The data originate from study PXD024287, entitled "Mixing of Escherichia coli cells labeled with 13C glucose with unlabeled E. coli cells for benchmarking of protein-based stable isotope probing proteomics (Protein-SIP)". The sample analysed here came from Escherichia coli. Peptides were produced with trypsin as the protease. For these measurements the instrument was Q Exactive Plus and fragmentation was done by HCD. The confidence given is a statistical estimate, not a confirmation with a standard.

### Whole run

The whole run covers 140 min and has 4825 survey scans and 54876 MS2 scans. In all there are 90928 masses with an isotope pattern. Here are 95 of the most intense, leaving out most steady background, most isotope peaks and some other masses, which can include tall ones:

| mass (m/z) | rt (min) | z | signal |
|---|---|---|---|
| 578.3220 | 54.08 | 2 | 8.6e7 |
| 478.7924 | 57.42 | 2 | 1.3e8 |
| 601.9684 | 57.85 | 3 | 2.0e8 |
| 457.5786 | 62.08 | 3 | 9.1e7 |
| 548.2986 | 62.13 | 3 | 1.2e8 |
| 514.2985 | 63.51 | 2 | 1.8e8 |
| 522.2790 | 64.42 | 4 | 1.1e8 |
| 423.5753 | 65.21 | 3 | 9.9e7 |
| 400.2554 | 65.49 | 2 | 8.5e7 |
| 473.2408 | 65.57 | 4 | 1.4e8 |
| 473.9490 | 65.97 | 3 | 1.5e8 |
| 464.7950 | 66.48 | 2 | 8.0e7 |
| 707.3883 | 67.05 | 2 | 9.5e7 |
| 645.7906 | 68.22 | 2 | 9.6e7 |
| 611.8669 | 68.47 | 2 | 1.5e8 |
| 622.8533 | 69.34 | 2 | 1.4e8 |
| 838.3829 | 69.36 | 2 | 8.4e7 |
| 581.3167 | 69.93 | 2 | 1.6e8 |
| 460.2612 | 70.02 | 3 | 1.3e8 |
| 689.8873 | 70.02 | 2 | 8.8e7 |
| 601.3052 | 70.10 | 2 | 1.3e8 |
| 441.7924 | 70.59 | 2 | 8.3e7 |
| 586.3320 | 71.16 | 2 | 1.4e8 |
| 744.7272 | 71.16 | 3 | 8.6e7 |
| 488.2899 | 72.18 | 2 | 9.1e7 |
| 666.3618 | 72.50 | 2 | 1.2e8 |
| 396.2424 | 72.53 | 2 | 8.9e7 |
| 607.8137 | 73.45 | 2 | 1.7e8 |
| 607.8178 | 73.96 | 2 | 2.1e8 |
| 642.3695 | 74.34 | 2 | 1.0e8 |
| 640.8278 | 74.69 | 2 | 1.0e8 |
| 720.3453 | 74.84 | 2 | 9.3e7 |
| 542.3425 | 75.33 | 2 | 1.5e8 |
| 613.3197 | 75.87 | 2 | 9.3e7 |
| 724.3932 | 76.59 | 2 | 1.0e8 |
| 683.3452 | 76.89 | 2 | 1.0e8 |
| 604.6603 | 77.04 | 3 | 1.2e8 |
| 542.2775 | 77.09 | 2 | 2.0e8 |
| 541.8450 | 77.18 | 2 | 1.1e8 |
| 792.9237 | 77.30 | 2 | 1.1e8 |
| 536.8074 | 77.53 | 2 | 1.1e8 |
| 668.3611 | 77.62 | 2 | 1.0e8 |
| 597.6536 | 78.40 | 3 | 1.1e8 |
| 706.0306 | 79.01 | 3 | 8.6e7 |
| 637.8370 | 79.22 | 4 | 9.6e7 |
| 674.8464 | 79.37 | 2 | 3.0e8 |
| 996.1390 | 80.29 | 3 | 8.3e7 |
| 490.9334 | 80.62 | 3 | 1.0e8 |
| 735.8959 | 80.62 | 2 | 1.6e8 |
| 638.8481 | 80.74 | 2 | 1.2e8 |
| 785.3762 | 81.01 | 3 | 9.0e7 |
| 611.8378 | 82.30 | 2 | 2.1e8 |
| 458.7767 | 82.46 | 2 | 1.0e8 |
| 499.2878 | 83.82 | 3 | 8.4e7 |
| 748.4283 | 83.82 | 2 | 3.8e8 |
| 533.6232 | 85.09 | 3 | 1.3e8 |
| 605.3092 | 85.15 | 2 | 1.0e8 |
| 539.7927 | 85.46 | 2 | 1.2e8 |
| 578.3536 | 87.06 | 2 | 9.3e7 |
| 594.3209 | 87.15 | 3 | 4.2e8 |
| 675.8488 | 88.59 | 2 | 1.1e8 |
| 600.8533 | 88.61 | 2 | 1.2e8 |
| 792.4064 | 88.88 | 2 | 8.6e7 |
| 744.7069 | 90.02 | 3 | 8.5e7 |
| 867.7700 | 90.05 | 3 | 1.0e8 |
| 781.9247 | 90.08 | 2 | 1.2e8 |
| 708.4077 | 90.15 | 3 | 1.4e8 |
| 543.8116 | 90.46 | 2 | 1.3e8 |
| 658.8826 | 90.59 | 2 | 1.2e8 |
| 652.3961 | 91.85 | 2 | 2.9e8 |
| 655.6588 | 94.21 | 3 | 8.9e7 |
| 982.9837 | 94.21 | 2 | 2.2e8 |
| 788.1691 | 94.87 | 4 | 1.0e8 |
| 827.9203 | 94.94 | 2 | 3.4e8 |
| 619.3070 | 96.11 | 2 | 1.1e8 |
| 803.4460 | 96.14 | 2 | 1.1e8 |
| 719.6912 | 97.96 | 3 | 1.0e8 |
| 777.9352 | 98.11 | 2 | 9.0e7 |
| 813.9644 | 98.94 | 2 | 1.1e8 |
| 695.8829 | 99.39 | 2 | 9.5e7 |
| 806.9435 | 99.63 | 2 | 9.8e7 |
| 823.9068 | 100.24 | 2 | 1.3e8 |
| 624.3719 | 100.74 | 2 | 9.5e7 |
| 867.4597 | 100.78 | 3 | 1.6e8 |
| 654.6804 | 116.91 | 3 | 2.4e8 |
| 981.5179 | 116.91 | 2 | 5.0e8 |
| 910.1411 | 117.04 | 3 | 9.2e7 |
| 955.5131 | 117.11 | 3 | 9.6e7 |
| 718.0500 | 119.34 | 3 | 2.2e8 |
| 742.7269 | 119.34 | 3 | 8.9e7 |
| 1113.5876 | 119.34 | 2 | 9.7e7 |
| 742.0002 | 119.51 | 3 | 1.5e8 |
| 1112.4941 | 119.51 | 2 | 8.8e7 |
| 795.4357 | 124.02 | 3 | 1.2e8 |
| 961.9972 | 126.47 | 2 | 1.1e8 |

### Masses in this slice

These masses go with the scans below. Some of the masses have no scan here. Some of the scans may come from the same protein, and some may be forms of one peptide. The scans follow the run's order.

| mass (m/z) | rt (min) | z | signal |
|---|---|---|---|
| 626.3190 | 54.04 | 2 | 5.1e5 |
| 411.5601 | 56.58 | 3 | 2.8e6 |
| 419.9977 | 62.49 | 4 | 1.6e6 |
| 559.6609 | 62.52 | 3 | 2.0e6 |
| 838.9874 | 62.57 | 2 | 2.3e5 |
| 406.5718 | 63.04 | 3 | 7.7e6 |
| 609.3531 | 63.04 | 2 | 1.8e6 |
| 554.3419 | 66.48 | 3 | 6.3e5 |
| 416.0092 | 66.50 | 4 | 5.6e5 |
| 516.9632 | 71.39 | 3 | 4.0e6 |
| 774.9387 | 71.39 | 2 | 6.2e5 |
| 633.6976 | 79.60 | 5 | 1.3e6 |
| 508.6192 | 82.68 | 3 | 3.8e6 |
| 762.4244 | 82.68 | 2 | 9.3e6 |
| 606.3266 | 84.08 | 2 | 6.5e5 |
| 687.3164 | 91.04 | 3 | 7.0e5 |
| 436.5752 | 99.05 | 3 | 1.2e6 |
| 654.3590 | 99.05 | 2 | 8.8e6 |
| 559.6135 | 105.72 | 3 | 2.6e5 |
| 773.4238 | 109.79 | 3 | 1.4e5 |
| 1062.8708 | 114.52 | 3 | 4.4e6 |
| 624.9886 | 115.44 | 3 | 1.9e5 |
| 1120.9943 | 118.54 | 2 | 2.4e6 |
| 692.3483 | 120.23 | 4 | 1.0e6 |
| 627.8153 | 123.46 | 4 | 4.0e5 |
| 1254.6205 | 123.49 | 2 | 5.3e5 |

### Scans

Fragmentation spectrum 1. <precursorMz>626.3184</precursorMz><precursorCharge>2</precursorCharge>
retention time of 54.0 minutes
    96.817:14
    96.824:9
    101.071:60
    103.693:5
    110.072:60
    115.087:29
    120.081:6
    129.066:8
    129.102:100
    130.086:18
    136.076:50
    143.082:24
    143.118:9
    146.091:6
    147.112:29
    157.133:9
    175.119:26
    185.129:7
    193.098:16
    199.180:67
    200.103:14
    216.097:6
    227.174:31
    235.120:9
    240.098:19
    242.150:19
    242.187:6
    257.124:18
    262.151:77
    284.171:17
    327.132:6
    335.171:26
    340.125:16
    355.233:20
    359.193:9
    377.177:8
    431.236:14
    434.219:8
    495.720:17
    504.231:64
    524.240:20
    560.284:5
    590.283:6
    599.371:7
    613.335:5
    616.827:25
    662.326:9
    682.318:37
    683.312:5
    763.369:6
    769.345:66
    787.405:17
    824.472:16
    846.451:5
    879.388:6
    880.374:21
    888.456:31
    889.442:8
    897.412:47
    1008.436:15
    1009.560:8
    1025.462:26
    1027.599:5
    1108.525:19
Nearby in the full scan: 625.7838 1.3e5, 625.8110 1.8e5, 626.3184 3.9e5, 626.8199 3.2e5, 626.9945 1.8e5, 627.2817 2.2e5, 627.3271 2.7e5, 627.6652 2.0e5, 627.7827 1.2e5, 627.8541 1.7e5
Matched peaks:
* 175.12 = y1
* 262.15 = y2
* 377.18 = y3
* 524.24 = y4
* 682.32 = y6
* 769.35 = y7
* 897.41 = y8
* 1025.46 = y9
* 227.17 = b2
* 355.23 = b3
* 879.39 = y8-18
* 880.37 = y8-17
* 1008.44 = y9-17
* 504.23 = y9-18^2
* 199.18 = a2
* 101.07 = immonium Q
* 120.08 = immonium F
Candidate peptides:
  LLQQSGTFDSR, 0.99

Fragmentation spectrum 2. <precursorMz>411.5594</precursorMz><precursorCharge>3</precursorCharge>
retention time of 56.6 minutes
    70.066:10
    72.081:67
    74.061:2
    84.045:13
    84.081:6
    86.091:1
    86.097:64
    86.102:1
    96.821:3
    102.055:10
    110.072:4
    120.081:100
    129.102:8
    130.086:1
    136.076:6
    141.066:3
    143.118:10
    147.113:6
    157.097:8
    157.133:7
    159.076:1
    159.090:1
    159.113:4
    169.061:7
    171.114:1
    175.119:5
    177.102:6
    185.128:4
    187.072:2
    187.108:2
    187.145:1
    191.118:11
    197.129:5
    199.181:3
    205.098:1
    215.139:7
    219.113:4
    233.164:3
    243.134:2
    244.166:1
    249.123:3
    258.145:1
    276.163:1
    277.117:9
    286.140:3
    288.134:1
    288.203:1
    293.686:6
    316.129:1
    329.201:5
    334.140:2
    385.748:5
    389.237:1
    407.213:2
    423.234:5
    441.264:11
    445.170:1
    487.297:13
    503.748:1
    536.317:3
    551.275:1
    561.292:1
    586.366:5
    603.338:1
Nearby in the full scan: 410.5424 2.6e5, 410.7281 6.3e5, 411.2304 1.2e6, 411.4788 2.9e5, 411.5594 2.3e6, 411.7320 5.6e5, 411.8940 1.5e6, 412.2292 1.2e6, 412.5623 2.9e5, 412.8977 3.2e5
Matched peaks:
* 147.11 = y1
* 74.06 = y1^2
* 244.17 = y2
* 487.30 = y4
* 586.37 = y5
* 293.69 = y5^2
* 329.20 = y6^2
* 385.75 = y7^2
* 187.07 = b2
* 334.14 = b3
* 129.10 = y1-18
* 130.09 = y1-17
* 441.26 = y8-18^2
* 169.06 = b2-18
* 316.13 = b3-18
* 445.17 = b4-18
* 102.06 = a1
* 159.08 = a2
* 143.12 = internal AV-28
* 157.13 = internal LA-28
* 159.11 = internal VS-28
* 171.11 = internal AV
* 177.10 = internal GF-28
* 185.13 = internal LA
* 187.11 = internal VS
* 205.10 = internal GF
* 215.14 = internal EL-28
* 243.13 = internal EL
* 249.12 = internal FE-28
* 258.15 = internal AVS
* 277.12 = internal FE
* 70.07 = immonium P
* 72.08 = immonium V
* 84.05 = immonium E-18
* 84.08 = immonium K-17
* 86.10 = immonium L/I
* 120.08 = immonium F
Candidate peptides:
  EGFELAVSRPK, 0.99

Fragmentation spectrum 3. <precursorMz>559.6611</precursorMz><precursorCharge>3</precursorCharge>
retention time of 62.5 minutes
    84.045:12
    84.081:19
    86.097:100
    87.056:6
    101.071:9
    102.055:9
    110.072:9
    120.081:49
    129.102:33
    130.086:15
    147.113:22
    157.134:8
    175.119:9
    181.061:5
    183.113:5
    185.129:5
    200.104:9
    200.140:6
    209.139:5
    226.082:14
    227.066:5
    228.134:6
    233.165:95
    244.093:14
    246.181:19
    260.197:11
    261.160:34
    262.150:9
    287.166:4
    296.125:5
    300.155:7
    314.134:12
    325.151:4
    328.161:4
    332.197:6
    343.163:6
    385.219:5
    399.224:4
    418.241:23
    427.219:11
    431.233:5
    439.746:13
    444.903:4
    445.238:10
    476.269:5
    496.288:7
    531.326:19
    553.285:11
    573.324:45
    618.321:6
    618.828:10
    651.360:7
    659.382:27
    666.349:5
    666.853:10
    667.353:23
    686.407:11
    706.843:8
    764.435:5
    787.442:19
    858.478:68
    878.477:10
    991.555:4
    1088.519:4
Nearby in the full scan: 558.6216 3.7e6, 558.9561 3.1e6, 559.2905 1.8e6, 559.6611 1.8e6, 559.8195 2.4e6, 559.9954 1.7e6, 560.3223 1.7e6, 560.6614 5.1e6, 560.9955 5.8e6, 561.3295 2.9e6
Matched peaks:
* 147.11 = y1
* 260.20 = y2
* 476.27 = y4
* 573.32 = y5
* 287.17 = y5^2
* 686.41 = y6
* 651.36 = b7
* 764.44 = b8
* 878.48 = b9
* 439.75 = b9^2
* 991.56 = b10
* 496.29 = b10^2
* 129.10 = y1-18
* 130.09 = y1-17
* 431.23 = b9-17^2
* 296.13 = internal PSE-18
* 314.13 = internal PSE
* 427.22 = internal LPSE
* 84.05 = immonium E-18
* 84.08 = immonium K-17
* 86.10 = immonium L/I
* 87.06 = immonium N
* 102.06 = immonium E
* 110.07 = immonium H
Candidate peptides:
  KGHIAGSINLLPSEIK, 0.99
Likely interfering peptide: FIAQQLGVSR (2+), giving y1 175.12, b2 261.16, y2 262.15, b3 332.20, y4 418.24, y5 531.33, y6 659.38, y7 787.44, y8 858.48

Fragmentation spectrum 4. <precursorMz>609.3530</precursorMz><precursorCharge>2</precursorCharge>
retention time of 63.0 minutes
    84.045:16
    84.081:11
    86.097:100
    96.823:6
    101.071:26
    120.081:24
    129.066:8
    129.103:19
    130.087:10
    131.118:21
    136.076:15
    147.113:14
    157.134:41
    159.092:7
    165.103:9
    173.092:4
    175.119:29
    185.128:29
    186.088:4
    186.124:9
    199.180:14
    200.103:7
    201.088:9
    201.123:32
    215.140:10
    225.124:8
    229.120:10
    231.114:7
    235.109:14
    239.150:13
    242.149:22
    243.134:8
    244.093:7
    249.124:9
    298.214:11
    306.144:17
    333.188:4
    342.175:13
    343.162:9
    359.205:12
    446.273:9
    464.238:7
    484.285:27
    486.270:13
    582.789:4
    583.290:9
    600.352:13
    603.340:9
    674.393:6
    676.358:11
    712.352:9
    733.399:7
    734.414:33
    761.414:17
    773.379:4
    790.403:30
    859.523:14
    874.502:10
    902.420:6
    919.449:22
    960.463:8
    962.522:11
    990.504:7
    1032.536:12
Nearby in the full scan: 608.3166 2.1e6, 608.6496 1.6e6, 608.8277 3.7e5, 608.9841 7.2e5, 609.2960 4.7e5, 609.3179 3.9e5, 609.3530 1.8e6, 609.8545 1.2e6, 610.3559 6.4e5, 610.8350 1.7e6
Matched peaks:
* 175.12 = y1
* 359.21 = y3
* 734.41 = y6
* 962.52 = y8
* 484.29 = b4
* 342.18 = y3-17
* 239.15 = b2-17
* 600.35 = prec-18^2
* 86.10 = immonium L/I
* 136.08 = immonium Y
Candidate peptides:
  VRLDYVIPSR, 0.90
Likely interfering peptide: ALLENTELSAR (2+), giving b2 185.13, y3 333.19, y4 446.27, y6 676.36, y7 790.40, y8 919.45

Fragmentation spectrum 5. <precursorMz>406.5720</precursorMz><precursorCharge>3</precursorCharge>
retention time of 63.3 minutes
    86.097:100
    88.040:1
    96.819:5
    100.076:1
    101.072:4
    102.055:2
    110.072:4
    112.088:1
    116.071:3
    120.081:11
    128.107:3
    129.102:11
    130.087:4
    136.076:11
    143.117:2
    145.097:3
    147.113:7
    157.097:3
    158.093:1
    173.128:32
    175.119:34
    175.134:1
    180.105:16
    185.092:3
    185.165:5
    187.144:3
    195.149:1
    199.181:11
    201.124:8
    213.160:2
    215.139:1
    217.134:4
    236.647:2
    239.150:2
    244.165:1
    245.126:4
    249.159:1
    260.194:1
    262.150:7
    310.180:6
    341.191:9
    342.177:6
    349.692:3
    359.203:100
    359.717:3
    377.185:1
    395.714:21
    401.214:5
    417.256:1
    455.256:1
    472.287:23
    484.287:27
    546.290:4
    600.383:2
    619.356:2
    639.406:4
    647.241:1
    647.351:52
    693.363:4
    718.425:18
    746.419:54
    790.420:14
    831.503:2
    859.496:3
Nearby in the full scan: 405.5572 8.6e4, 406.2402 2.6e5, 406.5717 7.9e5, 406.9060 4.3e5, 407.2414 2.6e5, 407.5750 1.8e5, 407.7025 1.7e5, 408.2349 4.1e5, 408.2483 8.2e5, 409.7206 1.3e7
The same neutral mass as scan 4, in a different charge state and at about the same time. Shared peaks include scan 4's b4, y1 and y3.
Matched peaks:
* 175.12 = y1
* 262.15 = y2
* 359.20 = y3
* 180.11 = y3^2
* 472.29 = y4
* 236.65 = y4^2
* 484.29 = b4
* 647.35 = b5
* 746.42 = b6
* 859.50 = b7
* 158.09 = y1-17
* 245.13 = y2-17
* 341.19 = y3-18
* 342.18 = y3-17
* 455.26 = y4-17
* 239.15 = b2-17
* 120.08 = b2-17^2
* 619.36 = a5
* 718.43 = a6
* 831.50 = a7
* 157.10 = internal PS-28
* 185.09 = internal PS
* 185.17 = internal VI-28
* 213.16 = internal VI
* 86.10 = immonium L/I
* 88.04 = immonium D
* 112.09 = immonium R-17
* 136.08 = immonium Y
Candidate peptides:
  VRLDYVIPSR, 0.99

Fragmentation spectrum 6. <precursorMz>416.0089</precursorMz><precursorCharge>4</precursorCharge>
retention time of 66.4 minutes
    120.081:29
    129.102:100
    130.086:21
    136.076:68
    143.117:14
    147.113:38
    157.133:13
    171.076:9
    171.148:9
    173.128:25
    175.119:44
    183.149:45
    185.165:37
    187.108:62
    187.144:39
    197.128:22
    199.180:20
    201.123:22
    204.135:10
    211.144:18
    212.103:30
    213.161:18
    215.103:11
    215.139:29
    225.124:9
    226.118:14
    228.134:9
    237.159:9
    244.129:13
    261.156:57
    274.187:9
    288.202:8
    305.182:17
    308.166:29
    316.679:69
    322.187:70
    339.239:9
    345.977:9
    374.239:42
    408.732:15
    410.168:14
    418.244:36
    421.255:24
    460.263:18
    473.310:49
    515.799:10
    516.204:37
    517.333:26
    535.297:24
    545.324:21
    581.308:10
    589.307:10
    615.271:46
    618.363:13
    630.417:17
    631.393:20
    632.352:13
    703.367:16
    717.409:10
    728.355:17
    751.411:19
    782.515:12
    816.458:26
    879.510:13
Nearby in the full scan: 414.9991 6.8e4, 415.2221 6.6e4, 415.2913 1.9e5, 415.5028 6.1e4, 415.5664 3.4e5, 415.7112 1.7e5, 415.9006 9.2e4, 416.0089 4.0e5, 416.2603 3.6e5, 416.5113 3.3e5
Matched peaks:
* 147.11 = y1
* 261.16 = y2
* 374.24 = y3
* 473.31 = y4
* 237.16 = y4^2
* 782.52 = y7
* 418.24 = b4
* 581.31 = b5
* 751.41 = b7
* 879.51 = b8
* 545.32 = b10^2
* 129.10 = y1-18
* 130.09 = y1-17
* 244.13 = y2-17
* 339.24 = internal LKP
* 120.08 = immonium F
* 136.08 = immonium Y
Candidate peptides:
  KAFAYGLKPIVVINK, 0.99

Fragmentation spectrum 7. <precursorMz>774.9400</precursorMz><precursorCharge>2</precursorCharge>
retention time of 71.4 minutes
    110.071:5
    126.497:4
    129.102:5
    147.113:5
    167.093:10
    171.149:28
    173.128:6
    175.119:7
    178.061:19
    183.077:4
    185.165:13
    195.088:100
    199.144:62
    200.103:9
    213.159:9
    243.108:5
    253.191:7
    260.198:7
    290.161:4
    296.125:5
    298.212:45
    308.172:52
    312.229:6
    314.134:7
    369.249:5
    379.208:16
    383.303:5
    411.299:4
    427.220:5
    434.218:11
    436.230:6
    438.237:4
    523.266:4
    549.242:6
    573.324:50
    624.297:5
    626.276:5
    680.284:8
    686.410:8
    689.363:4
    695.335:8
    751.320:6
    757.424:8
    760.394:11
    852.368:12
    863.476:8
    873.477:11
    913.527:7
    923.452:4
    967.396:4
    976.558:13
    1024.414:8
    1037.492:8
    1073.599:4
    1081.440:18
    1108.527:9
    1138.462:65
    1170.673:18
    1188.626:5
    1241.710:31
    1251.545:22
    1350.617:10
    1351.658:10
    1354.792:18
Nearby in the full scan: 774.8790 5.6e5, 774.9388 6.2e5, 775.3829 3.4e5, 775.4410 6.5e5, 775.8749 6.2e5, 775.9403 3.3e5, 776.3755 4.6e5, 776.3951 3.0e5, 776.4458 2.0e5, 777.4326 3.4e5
Compared with scan 3, the neutral mass is about 128.10 Da lighter. Shared peaks include that scan's y1, y2, y5 and y6. Shifted by that mass: that scan's b7 to 523.27 (b6 here), b10 to 863.48 (b9 here).
Matched peaks:
* 147.11 = y1
* 260.20 = y2
* 573.32 = y5
* 686.41 = y6
* 913.53 = y8
* 1170.67 = y11
* 1241.71 = y12
* 1354.79 = y13
* 195.09 = b2
* 308.17 = b3
* 379.21 = b4
* 436.23 = b5
* 523.27 = b6
* 863.48 = b9
* 976.56 = b10
* 129.10 = y1-18
* 290.16 = b3-18
* 167.09 = a2
* 296.13 = internal PSE-18
* 314.13 = internal PSE
* 427.22 = internal LPSE
* 110.07 = immonium H
Candidate peptides:
  GHIAGSINLLPSEIK, 0.99
Likely interfering peptide: VVVLGGGDTAMDC(+57.02)VR (2+), giving y1 175.12, b2 199.14, b3 298.21, b4 411.30, y3 434.22, y4 549.24, y5 680.28, y6 751.32, y7 852.37, y8 967.40, y9 1024.41, y10 1081.44, y11 1138.46, y12 1251.55, y13 1350.62

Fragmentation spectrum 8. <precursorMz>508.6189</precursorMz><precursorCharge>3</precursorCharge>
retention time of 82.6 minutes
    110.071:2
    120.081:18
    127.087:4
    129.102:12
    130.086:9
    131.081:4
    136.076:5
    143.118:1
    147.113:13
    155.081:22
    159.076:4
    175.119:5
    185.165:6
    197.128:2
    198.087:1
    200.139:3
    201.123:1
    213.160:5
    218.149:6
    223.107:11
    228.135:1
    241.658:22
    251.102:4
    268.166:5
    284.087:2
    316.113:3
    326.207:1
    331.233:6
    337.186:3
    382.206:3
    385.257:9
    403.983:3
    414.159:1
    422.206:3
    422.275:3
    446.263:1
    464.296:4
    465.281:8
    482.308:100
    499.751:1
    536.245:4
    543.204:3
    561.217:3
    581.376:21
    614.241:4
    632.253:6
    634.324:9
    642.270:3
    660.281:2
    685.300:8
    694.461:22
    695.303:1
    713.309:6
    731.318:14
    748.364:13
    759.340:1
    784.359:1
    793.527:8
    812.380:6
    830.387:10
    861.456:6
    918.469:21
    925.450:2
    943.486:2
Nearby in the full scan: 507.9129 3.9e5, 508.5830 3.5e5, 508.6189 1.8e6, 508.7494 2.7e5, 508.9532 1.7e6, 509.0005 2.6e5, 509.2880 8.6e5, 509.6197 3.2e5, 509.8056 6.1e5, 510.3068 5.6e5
Matched peaks:
* 175.12 = y1
* 385.26 = y3
* 482.31 = y4
* 241.66 = y4^2
* 581.38 = y5
* 694.46 = y6
* 793.53 = y7
* 159.08 = b2
* 561.22 = b6
* 632.25 = b7
* 731.32 = b8
* 830.39 = b9
* 464.30 = y4-18
* 465.28 = y4-17
* 198.09 = b3-18
* 414.16 = b5-18
* 543.20 = b6-18
* 614.24 = b7-18
* 713.31 = b8-18
* 812.38 = b9-18
* 131.08 = a2
* 185.17 = internal VL-28
* 197.13 = internal VP
* 213.16 = internal VL
* 316.11 = internal DEA
Candidate peptides:
  ASGTDEAVVLVPPIR, 0.99

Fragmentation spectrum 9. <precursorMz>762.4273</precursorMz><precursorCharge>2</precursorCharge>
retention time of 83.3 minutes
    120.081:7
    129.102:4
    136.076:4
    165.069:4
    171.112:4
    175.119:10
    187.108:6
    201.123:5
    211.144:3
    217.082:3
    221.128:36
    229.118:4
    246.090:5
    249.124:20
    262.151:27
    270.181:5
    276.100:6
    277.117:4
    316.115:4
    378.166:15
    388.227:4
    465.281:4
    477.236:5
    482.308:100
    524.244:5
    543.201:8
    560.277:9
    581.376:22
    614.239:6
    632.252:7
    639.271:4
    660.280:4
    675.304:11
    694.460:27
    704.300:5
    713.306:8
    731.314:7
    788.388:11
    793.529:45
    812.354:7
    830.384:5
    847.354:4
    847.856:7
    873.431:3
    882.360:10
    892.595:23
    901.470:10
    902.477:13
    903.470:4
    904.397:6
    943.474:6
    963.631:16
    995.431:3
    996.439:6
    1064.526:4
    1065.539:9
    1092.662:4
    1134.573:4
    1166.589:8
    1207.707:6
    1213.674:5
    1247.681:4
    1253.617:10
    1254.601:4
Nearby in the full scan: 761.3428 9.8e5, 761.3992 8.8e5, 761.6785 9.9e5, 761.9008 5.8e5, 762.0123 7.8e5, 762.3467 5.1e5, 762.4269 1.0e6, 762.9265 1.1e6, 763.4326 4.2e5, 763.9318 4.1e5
The same neutral mass as scan 8, at another charge. Recurring here: that scan's b7, b8, b9, y1, y4, y5, y6 and y7.
Matched peaks:
* 175.12 = y1
* 482.31 = y4
* 581.38 = y5
* 694.46 = y6
* 793.53 = y7
* 892.60 = y8
* 963.63 = y9
* 1207.71 = y11
* 632.25 = b7
* 731.31 = b8
* 830.38 = b9
* 943.47 = b10
* 465.28 = y4-17
* 543.20 = b6-18
* 614.24 = b7-18
* 713.31 = b8-18
* 211.14 = internal PI
* 217.08 = internal TD
* 316.12 = internal DEA
Candidate peptides:
  ASGTDEAVVLVPPIR, 0.99
Likely interfering peptide: LGVSTYLLDGDNVR (2+), giving b2 171.11, b3 270.18, y3 388.23, y5 560.28, y6 675.30, y7 788.39, y8 901.47, b11 1134.57

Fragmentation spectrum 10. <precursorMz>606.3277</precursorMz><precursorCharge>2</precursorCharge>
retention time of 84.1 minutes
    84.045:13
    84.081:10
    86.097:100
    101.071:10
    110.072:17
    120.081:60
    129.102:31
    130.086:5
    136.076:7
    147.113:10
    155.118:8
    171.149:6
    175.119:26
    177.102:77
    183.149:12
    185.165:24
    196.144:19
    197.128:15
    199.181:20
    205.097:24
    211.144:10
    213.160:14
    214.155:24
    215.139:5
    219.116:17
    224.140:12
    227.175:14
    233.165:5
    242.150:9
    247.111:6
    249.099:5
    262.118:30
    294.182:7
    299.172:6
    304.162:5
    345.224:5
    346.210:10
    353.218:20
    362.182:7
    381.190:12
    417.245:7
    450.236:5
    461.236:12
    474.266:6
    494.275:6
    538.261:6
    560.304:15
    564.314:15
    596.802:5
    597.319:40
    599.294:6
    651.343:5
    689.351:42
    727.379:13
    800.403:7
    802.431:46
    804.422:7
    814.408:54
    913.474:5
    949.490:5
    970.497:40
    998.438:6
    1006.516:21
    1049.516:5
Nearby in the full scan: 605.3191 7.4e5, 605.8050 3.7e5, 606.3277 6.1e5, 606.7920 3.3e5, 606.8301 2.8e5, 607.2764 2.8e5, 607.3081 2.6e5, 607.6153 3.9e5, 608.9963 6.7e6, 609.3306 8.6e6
Matched peaks:
* 175.12 = y1
* 304.16 = y2
* 417.25 = y3
* 564.31 = y4
* 727.38 = y5
* 814.41 = y6
* 913.47 = y7
* 970.50 = y8
* 242.15 = b2
* 299.17 = b3
* 224.14 = b2-18
* 101.07 = a1
* 214.16 = a2
* 597.32 = prec-18^2
* 84.05 = immonium E-18
* 86.10 = immonium L/I
* 120.08 = immonium F
* 136.08 = immonium Y
Candidate peptides:
  QLGVSYFLER, 0.90

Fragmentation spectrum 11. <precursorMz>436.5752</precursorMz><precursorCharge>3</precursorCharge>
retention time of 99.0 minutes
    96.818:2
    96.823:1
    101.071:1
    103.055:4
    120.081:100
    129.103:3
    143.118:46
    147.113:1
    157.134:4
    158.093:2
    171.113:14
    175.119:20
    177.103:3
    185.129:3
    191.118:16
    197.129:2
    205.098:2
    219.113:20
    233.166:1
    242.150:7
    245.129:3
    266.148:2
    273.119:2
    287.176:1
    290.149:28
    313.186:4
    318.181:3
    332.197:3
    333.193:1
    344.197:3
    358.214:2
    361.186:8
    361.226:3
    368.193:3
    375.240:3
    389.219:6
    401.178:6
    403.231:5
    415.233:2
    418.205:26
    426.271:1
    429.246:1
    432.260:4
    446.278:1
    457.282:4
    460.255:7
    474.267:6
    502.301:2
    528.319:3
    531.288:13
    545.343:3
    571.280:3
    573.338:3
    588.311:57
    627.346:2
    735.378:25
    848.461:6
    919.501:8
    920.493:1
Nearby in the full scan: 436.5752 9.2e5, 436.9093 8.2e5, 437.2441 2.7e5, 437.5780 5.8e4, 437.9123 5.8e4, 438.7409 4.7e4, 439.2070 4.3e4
Matched peaks:
* 175.12 = y1
* 290.15 = y2
* 418.21 = y3
* 531.29 = y4
* 266.15 = y4^2
* 588.31 = y5
* 735.38 = y6
* 368.19 = y6^2
* 848.46 = y7
* 919.50 = y8
* 171.11 = b2
* 242.15 = b3
* 389.22 = b4
* 460.26 = b5
* 573.34 = b6
* 158.09 = y1-17
* 273.12 = y2-17
* 401.18 = y3-17
* 571.28 = y5-17
* 143.12 = a2
* 361.23 = a4
* 432.26 = a5
* 545.34 = a6
* 157.13 = internal AL-28
* 177.10 = internal FG-28
* 185.13 = internal AL
* 191.12 = internal AF-28
* 205.10 = internal FG
* 219.11 = internal AF
* 318.18 = internal VAF
* 332.20 = internal FAL
* 403.23 = internal AFAL
* 101.07 = immonium Q
* 120.08 = immonium F
Candidate peptides:
  AVAFALFGLQDR, 0.99

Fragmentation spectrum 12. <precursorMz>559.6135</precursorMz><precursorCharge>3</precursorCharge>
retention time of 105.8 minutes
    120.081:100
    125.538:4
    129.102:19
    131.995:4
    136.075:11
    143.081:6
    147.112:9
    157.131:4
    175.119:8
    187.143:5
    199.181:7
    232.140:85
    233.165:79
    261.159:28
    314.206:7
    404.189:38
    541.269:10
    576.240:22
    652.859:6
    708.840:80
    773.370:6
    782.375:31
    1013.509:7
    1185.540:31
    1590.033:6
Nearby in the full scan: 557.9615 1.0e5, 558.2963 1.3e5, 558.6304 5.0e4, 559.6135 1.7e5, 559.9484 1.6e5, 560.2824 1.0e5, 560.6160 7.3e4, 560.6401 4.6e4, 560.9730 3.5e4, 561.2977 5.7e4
Matched peaks: no ion series assigned
Candidate peptides: no confident match

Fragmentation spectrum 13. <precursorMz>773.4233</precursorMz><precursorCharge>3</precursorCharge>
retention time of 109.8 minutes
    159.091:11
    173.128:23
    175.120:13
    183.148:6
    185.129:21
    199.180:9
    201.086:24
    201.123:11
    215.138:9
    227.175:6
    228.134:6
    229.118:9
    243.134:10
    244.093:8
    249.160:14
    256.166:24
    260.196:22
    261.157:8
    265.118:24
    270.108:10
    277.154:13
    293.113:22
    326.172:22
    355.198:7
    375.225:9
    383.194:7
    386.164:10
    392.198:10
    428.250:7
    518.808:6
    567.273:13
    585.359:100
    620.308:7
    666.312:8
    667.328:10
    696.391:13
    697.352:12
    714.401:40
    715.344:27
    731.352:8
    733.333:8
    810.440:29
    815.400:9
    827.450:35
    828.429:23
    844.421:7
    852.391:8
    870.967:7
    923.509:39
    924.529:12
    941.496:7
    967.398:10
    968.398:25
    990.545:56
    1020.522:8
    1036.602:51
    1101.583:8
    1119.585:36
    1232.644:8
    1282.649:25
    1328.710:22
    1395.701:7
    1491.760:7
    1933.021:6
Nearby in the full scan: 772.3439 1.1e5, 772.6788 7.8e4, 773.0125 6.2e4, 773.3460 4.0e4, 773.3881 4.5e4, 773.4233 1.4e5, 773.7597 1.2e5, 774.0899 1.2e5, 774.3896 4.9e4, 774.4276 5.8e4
Matched peaks:
* 260.20 = y2
* 375.23 = y3
* 585.36 = y5
* 714.40 = y6
* 990.55 = y8
* 1119.59 = y9
* 1282.65 = y10
* 428.25 = b4
* 697.35 = b7
* 810.44 = b8
* 923.51 = b9
* 1036.60 = b10
* 518.81 = b10^2
* 1328.71 = b12
* 1491.76 = b13
* 696.39 = y6-18
* 1101.58 = y9-18
* 199.18 = internal IL-28
* 201.12 = internal DI-28
* 215.14 = internal LE-28
* 227.18 = internal IL
* 229.12 = internal DI
* 243.13 = internal LE
* 249.16 = internal LY-28
* 265.12 = internal YE-28
* 270.11 = internal PGD
* 277.15 = internal LY
* 293.11 = internal YE
* 326.17 = internal PLD
* 383.19 = internal PGDI
Candidate peptides:
  KPTTPGDILLYEYLEPLDLK, 0.99

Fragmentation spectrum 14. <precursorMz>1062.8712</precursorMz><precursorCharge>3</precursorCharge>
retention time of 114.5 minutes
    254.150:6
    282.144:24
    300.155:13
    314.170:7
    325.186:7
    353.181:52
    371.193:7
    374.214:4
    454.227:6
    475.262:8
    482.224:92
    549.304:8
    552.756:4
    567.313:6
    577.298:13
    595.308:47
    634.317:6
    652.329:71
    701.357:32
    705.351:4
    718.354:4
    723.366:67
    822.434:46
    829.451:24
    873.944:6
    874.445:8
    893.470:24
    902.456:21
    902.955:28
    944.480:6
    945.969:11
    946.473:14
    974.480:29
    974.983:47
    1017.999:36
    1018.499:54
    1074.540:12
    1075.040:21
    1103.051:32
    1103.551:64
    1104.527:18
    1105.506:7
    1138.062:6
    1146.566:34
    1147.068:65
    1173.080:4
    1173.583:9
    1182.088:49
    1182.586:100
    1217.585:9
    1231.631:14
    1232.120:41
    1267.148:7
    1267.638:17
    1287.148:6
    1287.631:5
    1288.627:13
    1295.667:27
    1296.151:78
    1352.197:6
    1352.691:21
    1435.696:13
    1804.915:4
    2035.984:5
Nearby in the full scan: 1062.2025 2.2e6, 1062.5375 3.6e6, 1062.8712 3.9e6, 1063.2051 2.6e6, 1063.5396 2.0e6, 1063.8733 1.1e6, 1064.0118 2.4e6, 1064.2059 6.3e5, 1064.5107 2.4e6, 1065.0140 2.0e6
Matched peaks: no ion series assigned
Candidate peptides: not identified

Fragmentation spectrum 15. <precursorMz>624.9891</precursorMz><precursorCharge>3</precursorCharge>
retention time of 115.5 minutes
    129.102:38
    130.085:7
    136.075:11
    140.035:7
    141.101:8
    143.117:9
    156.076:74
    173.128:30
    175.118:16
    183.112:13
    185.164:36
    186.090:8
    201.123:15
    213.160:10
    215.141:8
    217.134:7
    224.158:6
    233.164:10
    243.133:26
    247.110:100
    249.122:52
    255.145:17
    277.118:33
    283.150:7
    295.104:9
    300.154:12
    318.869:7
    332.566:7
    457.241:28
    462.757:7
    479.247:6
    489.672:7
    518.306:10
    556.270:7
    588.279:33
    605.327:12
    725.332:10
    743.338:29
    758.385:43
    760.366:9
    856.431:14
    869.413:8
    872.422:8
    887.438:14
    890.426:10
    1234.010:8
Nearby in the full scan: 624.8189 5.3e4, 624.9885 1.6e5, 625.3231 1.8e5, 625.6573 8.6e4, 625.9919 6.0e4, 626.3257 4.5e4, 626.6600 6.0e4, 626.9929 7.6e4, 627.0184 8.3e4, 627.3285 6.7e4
Matched peaks: no ion series assigned
Candidate peptides: not identified

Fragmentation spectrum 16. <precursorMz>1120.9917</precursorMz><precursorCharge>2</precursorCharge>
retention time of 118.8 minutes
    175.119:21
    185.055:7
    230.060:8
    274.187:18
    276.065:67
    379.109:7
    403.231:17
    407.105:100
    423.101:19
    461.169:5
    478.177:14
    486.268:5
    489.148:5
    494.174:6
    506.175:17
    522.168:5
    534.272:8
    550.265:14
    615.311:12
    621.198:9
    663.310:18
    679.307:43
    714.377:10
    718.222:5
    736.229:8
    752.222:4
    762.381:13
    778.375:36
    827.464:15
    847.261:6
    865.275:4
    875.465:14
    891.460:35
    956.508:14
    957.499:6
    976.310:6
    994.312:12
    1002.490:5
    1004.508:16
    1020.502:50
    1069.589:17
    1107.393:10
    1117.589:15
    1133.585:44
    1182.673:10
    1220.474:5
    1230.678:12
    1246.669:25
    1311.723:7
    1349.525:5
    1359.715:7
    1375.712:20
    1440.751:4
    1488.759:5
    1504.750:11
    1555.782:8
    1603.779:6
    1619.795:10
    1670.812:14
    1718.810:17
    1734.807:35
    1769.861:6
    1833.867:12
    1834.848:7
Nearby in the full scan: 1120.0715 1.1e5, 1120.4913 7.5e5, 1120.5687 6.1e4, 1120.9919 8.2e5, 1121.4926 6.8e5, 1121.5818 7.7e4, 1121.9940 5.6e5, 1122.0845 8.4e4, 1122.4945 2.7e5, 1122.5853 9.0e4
Matched peaks: no ion series assigned
Candidate peptides: no reliable match
Part of the spectrum fits: C(+57.02)DM(+15.99)VDDEELLELVEMEVR (2+), giving y1 175.12, y2 274.19, b2 276.07, y3 403.23, b3 423.10, b4 522.17, y4 534.27, y5 663.31, b6 752.22, y6 762.38, y7 875.47, y8 1004.51, y9 1117.59, y10 1230.68, y11 1359.72, y12 1488.76, y13 1603.78, y14 1718.81

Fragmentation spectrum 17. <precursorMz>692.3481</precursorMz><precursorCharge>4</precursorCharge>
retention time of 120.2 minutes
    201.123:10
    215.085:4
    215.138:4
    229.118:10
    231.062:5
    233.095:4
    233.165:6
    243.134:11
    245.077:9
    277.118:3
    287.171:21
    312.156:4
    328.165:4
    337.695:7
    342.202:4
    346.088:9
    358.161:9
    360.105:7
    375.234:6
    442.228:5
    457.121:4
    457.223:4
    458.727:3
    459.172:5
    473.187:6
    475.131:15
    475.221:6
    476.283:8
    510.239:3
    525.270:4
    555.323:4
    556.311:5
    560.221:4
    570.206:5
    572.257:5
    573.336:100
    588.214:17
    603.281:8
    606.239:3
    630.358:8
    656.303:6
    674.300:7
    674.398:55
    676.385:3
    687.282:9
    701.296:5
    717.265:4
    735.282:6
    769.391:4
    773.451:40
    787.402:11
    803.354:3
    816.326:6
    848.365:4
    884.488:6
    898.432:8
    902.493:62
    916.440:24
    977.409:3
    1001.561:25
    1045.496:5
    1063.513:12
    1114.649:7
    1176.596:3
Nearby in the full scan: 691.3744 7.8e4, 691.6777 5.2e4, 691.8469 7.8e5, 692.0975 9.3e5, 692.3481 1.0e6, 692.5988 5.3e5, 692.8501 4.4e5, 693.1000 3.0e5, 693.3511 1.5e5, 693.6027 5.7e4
Matched peaks:
* 375.23 = y3
* 476.28 = y4
* 573.34 = y5
* 287.17 = y5^2
* 337.70 = y6^2
* 773.45 = y7
* 902.49 = y8
* 1001.56 = y9
* 1114.65 = y10
* 233.10 = b2
* 475.22 = b4
* 603.28 = b5
* 787.40 = b7
* 916.44 = b8
* 1063.51 = b9
* 1176.60 = b10
* 555.32 = y5-18
* 556.31 = y5-17
* 884.49 = y8-18
* 215.09 = b2-18
* 328.17 = b3-18
* 656.30 = b6-18
* 769.39 = b7-18
* 898.43 = b8-18
* 1045.50 = b9-18
* 201.12 = internal VT
* 215.14 = internal TL
* 229.12 = internal ID
* 231.06 = internal DD
* 243.13 = internal LE
* 245.08 = internal DE
* 277.12 = internal EF
* 342.20 = internal ELV
* 346.09 = internal DDD
* 358.16 = internal DEL
* 360.11 = internal DDE
* 442.23 = internal LEQA
* 459.17 = internal IDDD
* 473.19 = internal DDEL
* 475.13 = internal DDDE
Candidate peptides:
  MTLEQALEFIDDDELVEVTPTSIR with an M+2 precursor, 0.99

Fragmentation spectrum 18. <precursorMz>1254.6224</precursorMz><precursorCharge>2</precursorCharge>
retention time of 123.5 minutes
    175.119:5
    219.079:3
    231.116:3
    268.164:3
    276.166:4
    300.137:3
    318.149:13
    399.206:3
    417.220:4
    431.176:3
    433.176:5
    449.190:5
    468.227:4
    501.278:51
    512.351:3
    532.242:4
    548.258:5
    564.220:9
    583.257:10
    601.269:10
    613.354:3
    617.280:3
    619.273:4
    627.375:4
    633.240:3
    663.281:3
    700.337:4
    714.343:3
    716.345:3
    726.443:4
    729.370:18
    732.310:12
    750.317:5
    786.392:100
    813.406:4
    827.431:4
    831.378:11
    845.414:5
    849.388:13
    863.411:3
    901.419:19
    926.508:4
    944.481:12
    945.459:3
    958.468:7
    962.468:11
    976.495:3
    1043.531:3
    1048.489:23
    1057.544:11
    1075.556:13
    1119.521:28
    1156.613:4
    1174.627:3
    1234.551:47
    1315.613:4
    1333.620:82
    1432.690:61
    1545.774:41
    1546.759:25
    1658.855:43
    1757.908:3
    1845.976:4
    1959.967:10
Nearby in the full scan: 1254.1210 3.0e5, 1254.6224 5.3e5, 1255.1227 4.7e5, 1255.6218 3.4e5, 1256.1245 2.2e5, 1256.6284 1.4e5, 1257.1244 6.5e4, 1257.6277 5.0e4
Matched peaks:
* 175.12 = y1
* 276.17 = y2
* 501.28 = y4
* 729.37 = y6
* 786.39 = y7
* 901.42 = y8
* 1048.49 = y9
* 1119.52 = y10
* 1234.55 = y11
* 1333.62 = y12
* 1432.69 = y13
* 1545.77 = y14
* 1658.86 = y15
* 1757.91 = y16
* 1959.97 = y18
* 231.12 = b2
* 318.15 = b3
* 449.19 = b4
* 548.26 = b5
* 663.28 = b6
* 750.32 = b7
* 849.39 = b8
* 962.47 = b9
* 1075.56 = b10
* 1174.63 = b11
* 1315.61 = y12-18
* 300.14 = b3-18
* 431.18 = b4-18
* 732.31 = b7-18
* 831.38 = b8-18
* 1057.54 = b10-18
* 1156.61 = b11-18
* 219.08 = internal MS
* 433.18 = internal SMVD
Candidate peptides:
  VMSMVDSVLLVVDAFDGPMPQTR with an M+1 precursor, 0.99

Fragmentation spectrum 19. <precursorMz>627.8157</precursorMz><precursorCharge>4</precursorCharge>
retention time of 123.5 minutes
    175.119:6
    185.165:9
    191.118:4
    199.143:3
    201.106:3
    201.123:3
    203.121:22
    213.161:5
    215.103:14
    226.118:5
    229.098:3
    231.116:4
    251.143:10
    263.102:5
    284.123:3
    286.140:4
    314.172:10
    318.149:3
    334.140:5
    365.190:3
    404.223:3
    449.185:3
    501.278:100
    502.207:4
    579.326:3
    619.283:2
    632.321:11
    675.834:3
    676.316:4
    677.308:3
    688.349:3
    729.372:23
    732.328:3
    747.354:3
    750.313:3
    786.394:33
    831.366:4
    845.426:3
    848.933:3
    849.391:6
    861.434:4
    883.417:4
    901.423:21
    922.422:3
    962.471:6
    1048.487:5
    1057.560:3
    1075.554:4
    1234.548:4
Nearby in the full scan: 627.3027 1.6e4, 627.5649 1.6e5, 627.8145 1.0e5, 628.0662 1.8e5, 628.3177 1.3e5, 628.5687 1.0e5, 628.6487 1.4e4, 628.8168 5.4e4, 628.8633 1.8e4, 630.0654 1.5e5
Matched peaks:
* 175.12 = y1
* 404.22 = y3
* 501.28 = y4
* 251.14 = y4^2
* 632.32 = y5
* 729.37 = y6
* 365.19 = y6^2
* 786.39 = y7
* 901.42 = y8
* 1048.49 = y9
* 1234.55 = y11
* 231.12 = b2
* 318.15 = b3
* 449.19 = b4
* 750.31 = b7
* 849.39 = b8
* 962.47 = b9
* 1075.55 = b10
* 883.42 = y8-18
* 831.37 = b8-18
* 203.12 = a2
* 185.17 = internal VL-28
* 199.14 = internal VV
* 201.11 = internal PM-28
* 213.16 = internal VL
* 215.10 = internal VD
* 226.12 = internal PQ
* 229.10 = internal PM
* 263.10 = internal FD
* 286.14 = internal VDA
* 314.17 = internal VVD
* 334.14 = internal DAF
Candidate peptides:
  VMSMVDSVLLVVDAFDGPMPQTR with an M+1 precursor, 0.99

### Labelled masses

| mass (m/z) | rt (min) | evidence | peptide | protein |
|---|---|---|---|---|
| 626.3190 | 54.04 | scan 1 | LLQQSGTFDSR | bipA |
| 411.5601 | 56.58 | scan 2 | EGFELAVSRPK | bipA |
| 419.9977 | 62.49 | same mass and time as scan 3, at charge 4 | KGHIAGSINLLPSEIK | yibN |
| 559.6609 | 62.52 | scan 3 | KGHIAGSINLLPSEIK | yibN |
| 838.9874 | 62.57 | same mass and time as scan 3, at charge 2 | KGHIAGSINLLPSEIK | yibN |
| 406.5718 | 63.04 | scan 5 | VRLDYVIPSR | bipA |
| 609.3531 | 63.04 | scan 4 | VRLDYVIPSR | bipA |
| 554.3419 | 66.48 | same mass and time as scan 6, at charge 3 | KAFAYGLKPIVVINK | bipA |
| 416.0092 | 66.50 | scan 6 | KAFAYGLKPIVVINK | bipA |
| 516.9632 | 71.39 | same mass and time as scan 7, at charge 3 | GHIAGSINLLPSEIK | yibN |
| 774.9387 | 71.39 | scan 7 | GHIAGSINLLPSEIK | yibN |
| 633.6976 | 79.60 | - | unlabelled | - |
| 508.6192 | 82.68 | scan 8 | ASGTDEAVVLVPPIR | bipA |
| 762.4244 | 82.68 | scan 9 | ASGTDEAVVLVPPIR | bipA |
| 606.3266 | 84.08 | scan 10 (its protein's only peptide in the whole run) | QLGVSYFLER | kduI (rests on one peptide) |
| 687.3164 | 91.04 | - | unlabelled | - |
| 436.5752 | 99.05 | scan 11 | AVAFALFGLQDR | bipA |
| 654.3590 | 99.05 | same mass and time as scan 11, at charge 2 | AVAFALFGLQDR | bipA |
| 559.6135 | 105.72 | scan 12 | unlabelled | - |
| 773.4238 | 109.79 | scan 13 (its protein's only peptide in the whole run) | KPTTPGDILLYEYLEPLDLK | ybaQ (rests on one peptide) |
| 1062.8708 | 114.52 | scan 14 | unlabelled | - |
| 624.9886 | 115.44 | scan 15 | unlabelled | - |
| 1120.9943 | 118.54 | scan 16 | unlabelled | - |
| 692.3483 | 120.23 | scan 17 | MTLEQALEFIDDDELVEVTPTSIR with an M+2 precursor | bipA |
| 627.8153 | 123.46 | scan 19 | VMSMVDSVLLVVDAFDGPMPQTR with an M+1 precursor | bipA |
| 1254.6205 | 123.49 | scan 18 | VMSMVDSVLLVVDAFDGPMPQTR with an M+1 precursor | bipA |

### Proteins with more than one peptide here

- Scans 1, 2, 4, 5, 6, 8, 9, 11, 17, 18 and 19: 8 peptides of Large ribosomal subunit assembly factor BipA (bipA, P0A3B3). These scans cover residues 25-35, 88-110, 115-129, 376-386, 437-446, 496-507 and 548-586 of its 607 residues.
- Scans 3 and 7: 2 peptides of Uncharacterized protein YibN (yibN, P0AG29). These scans cover residues 67-82 of its 143 residues.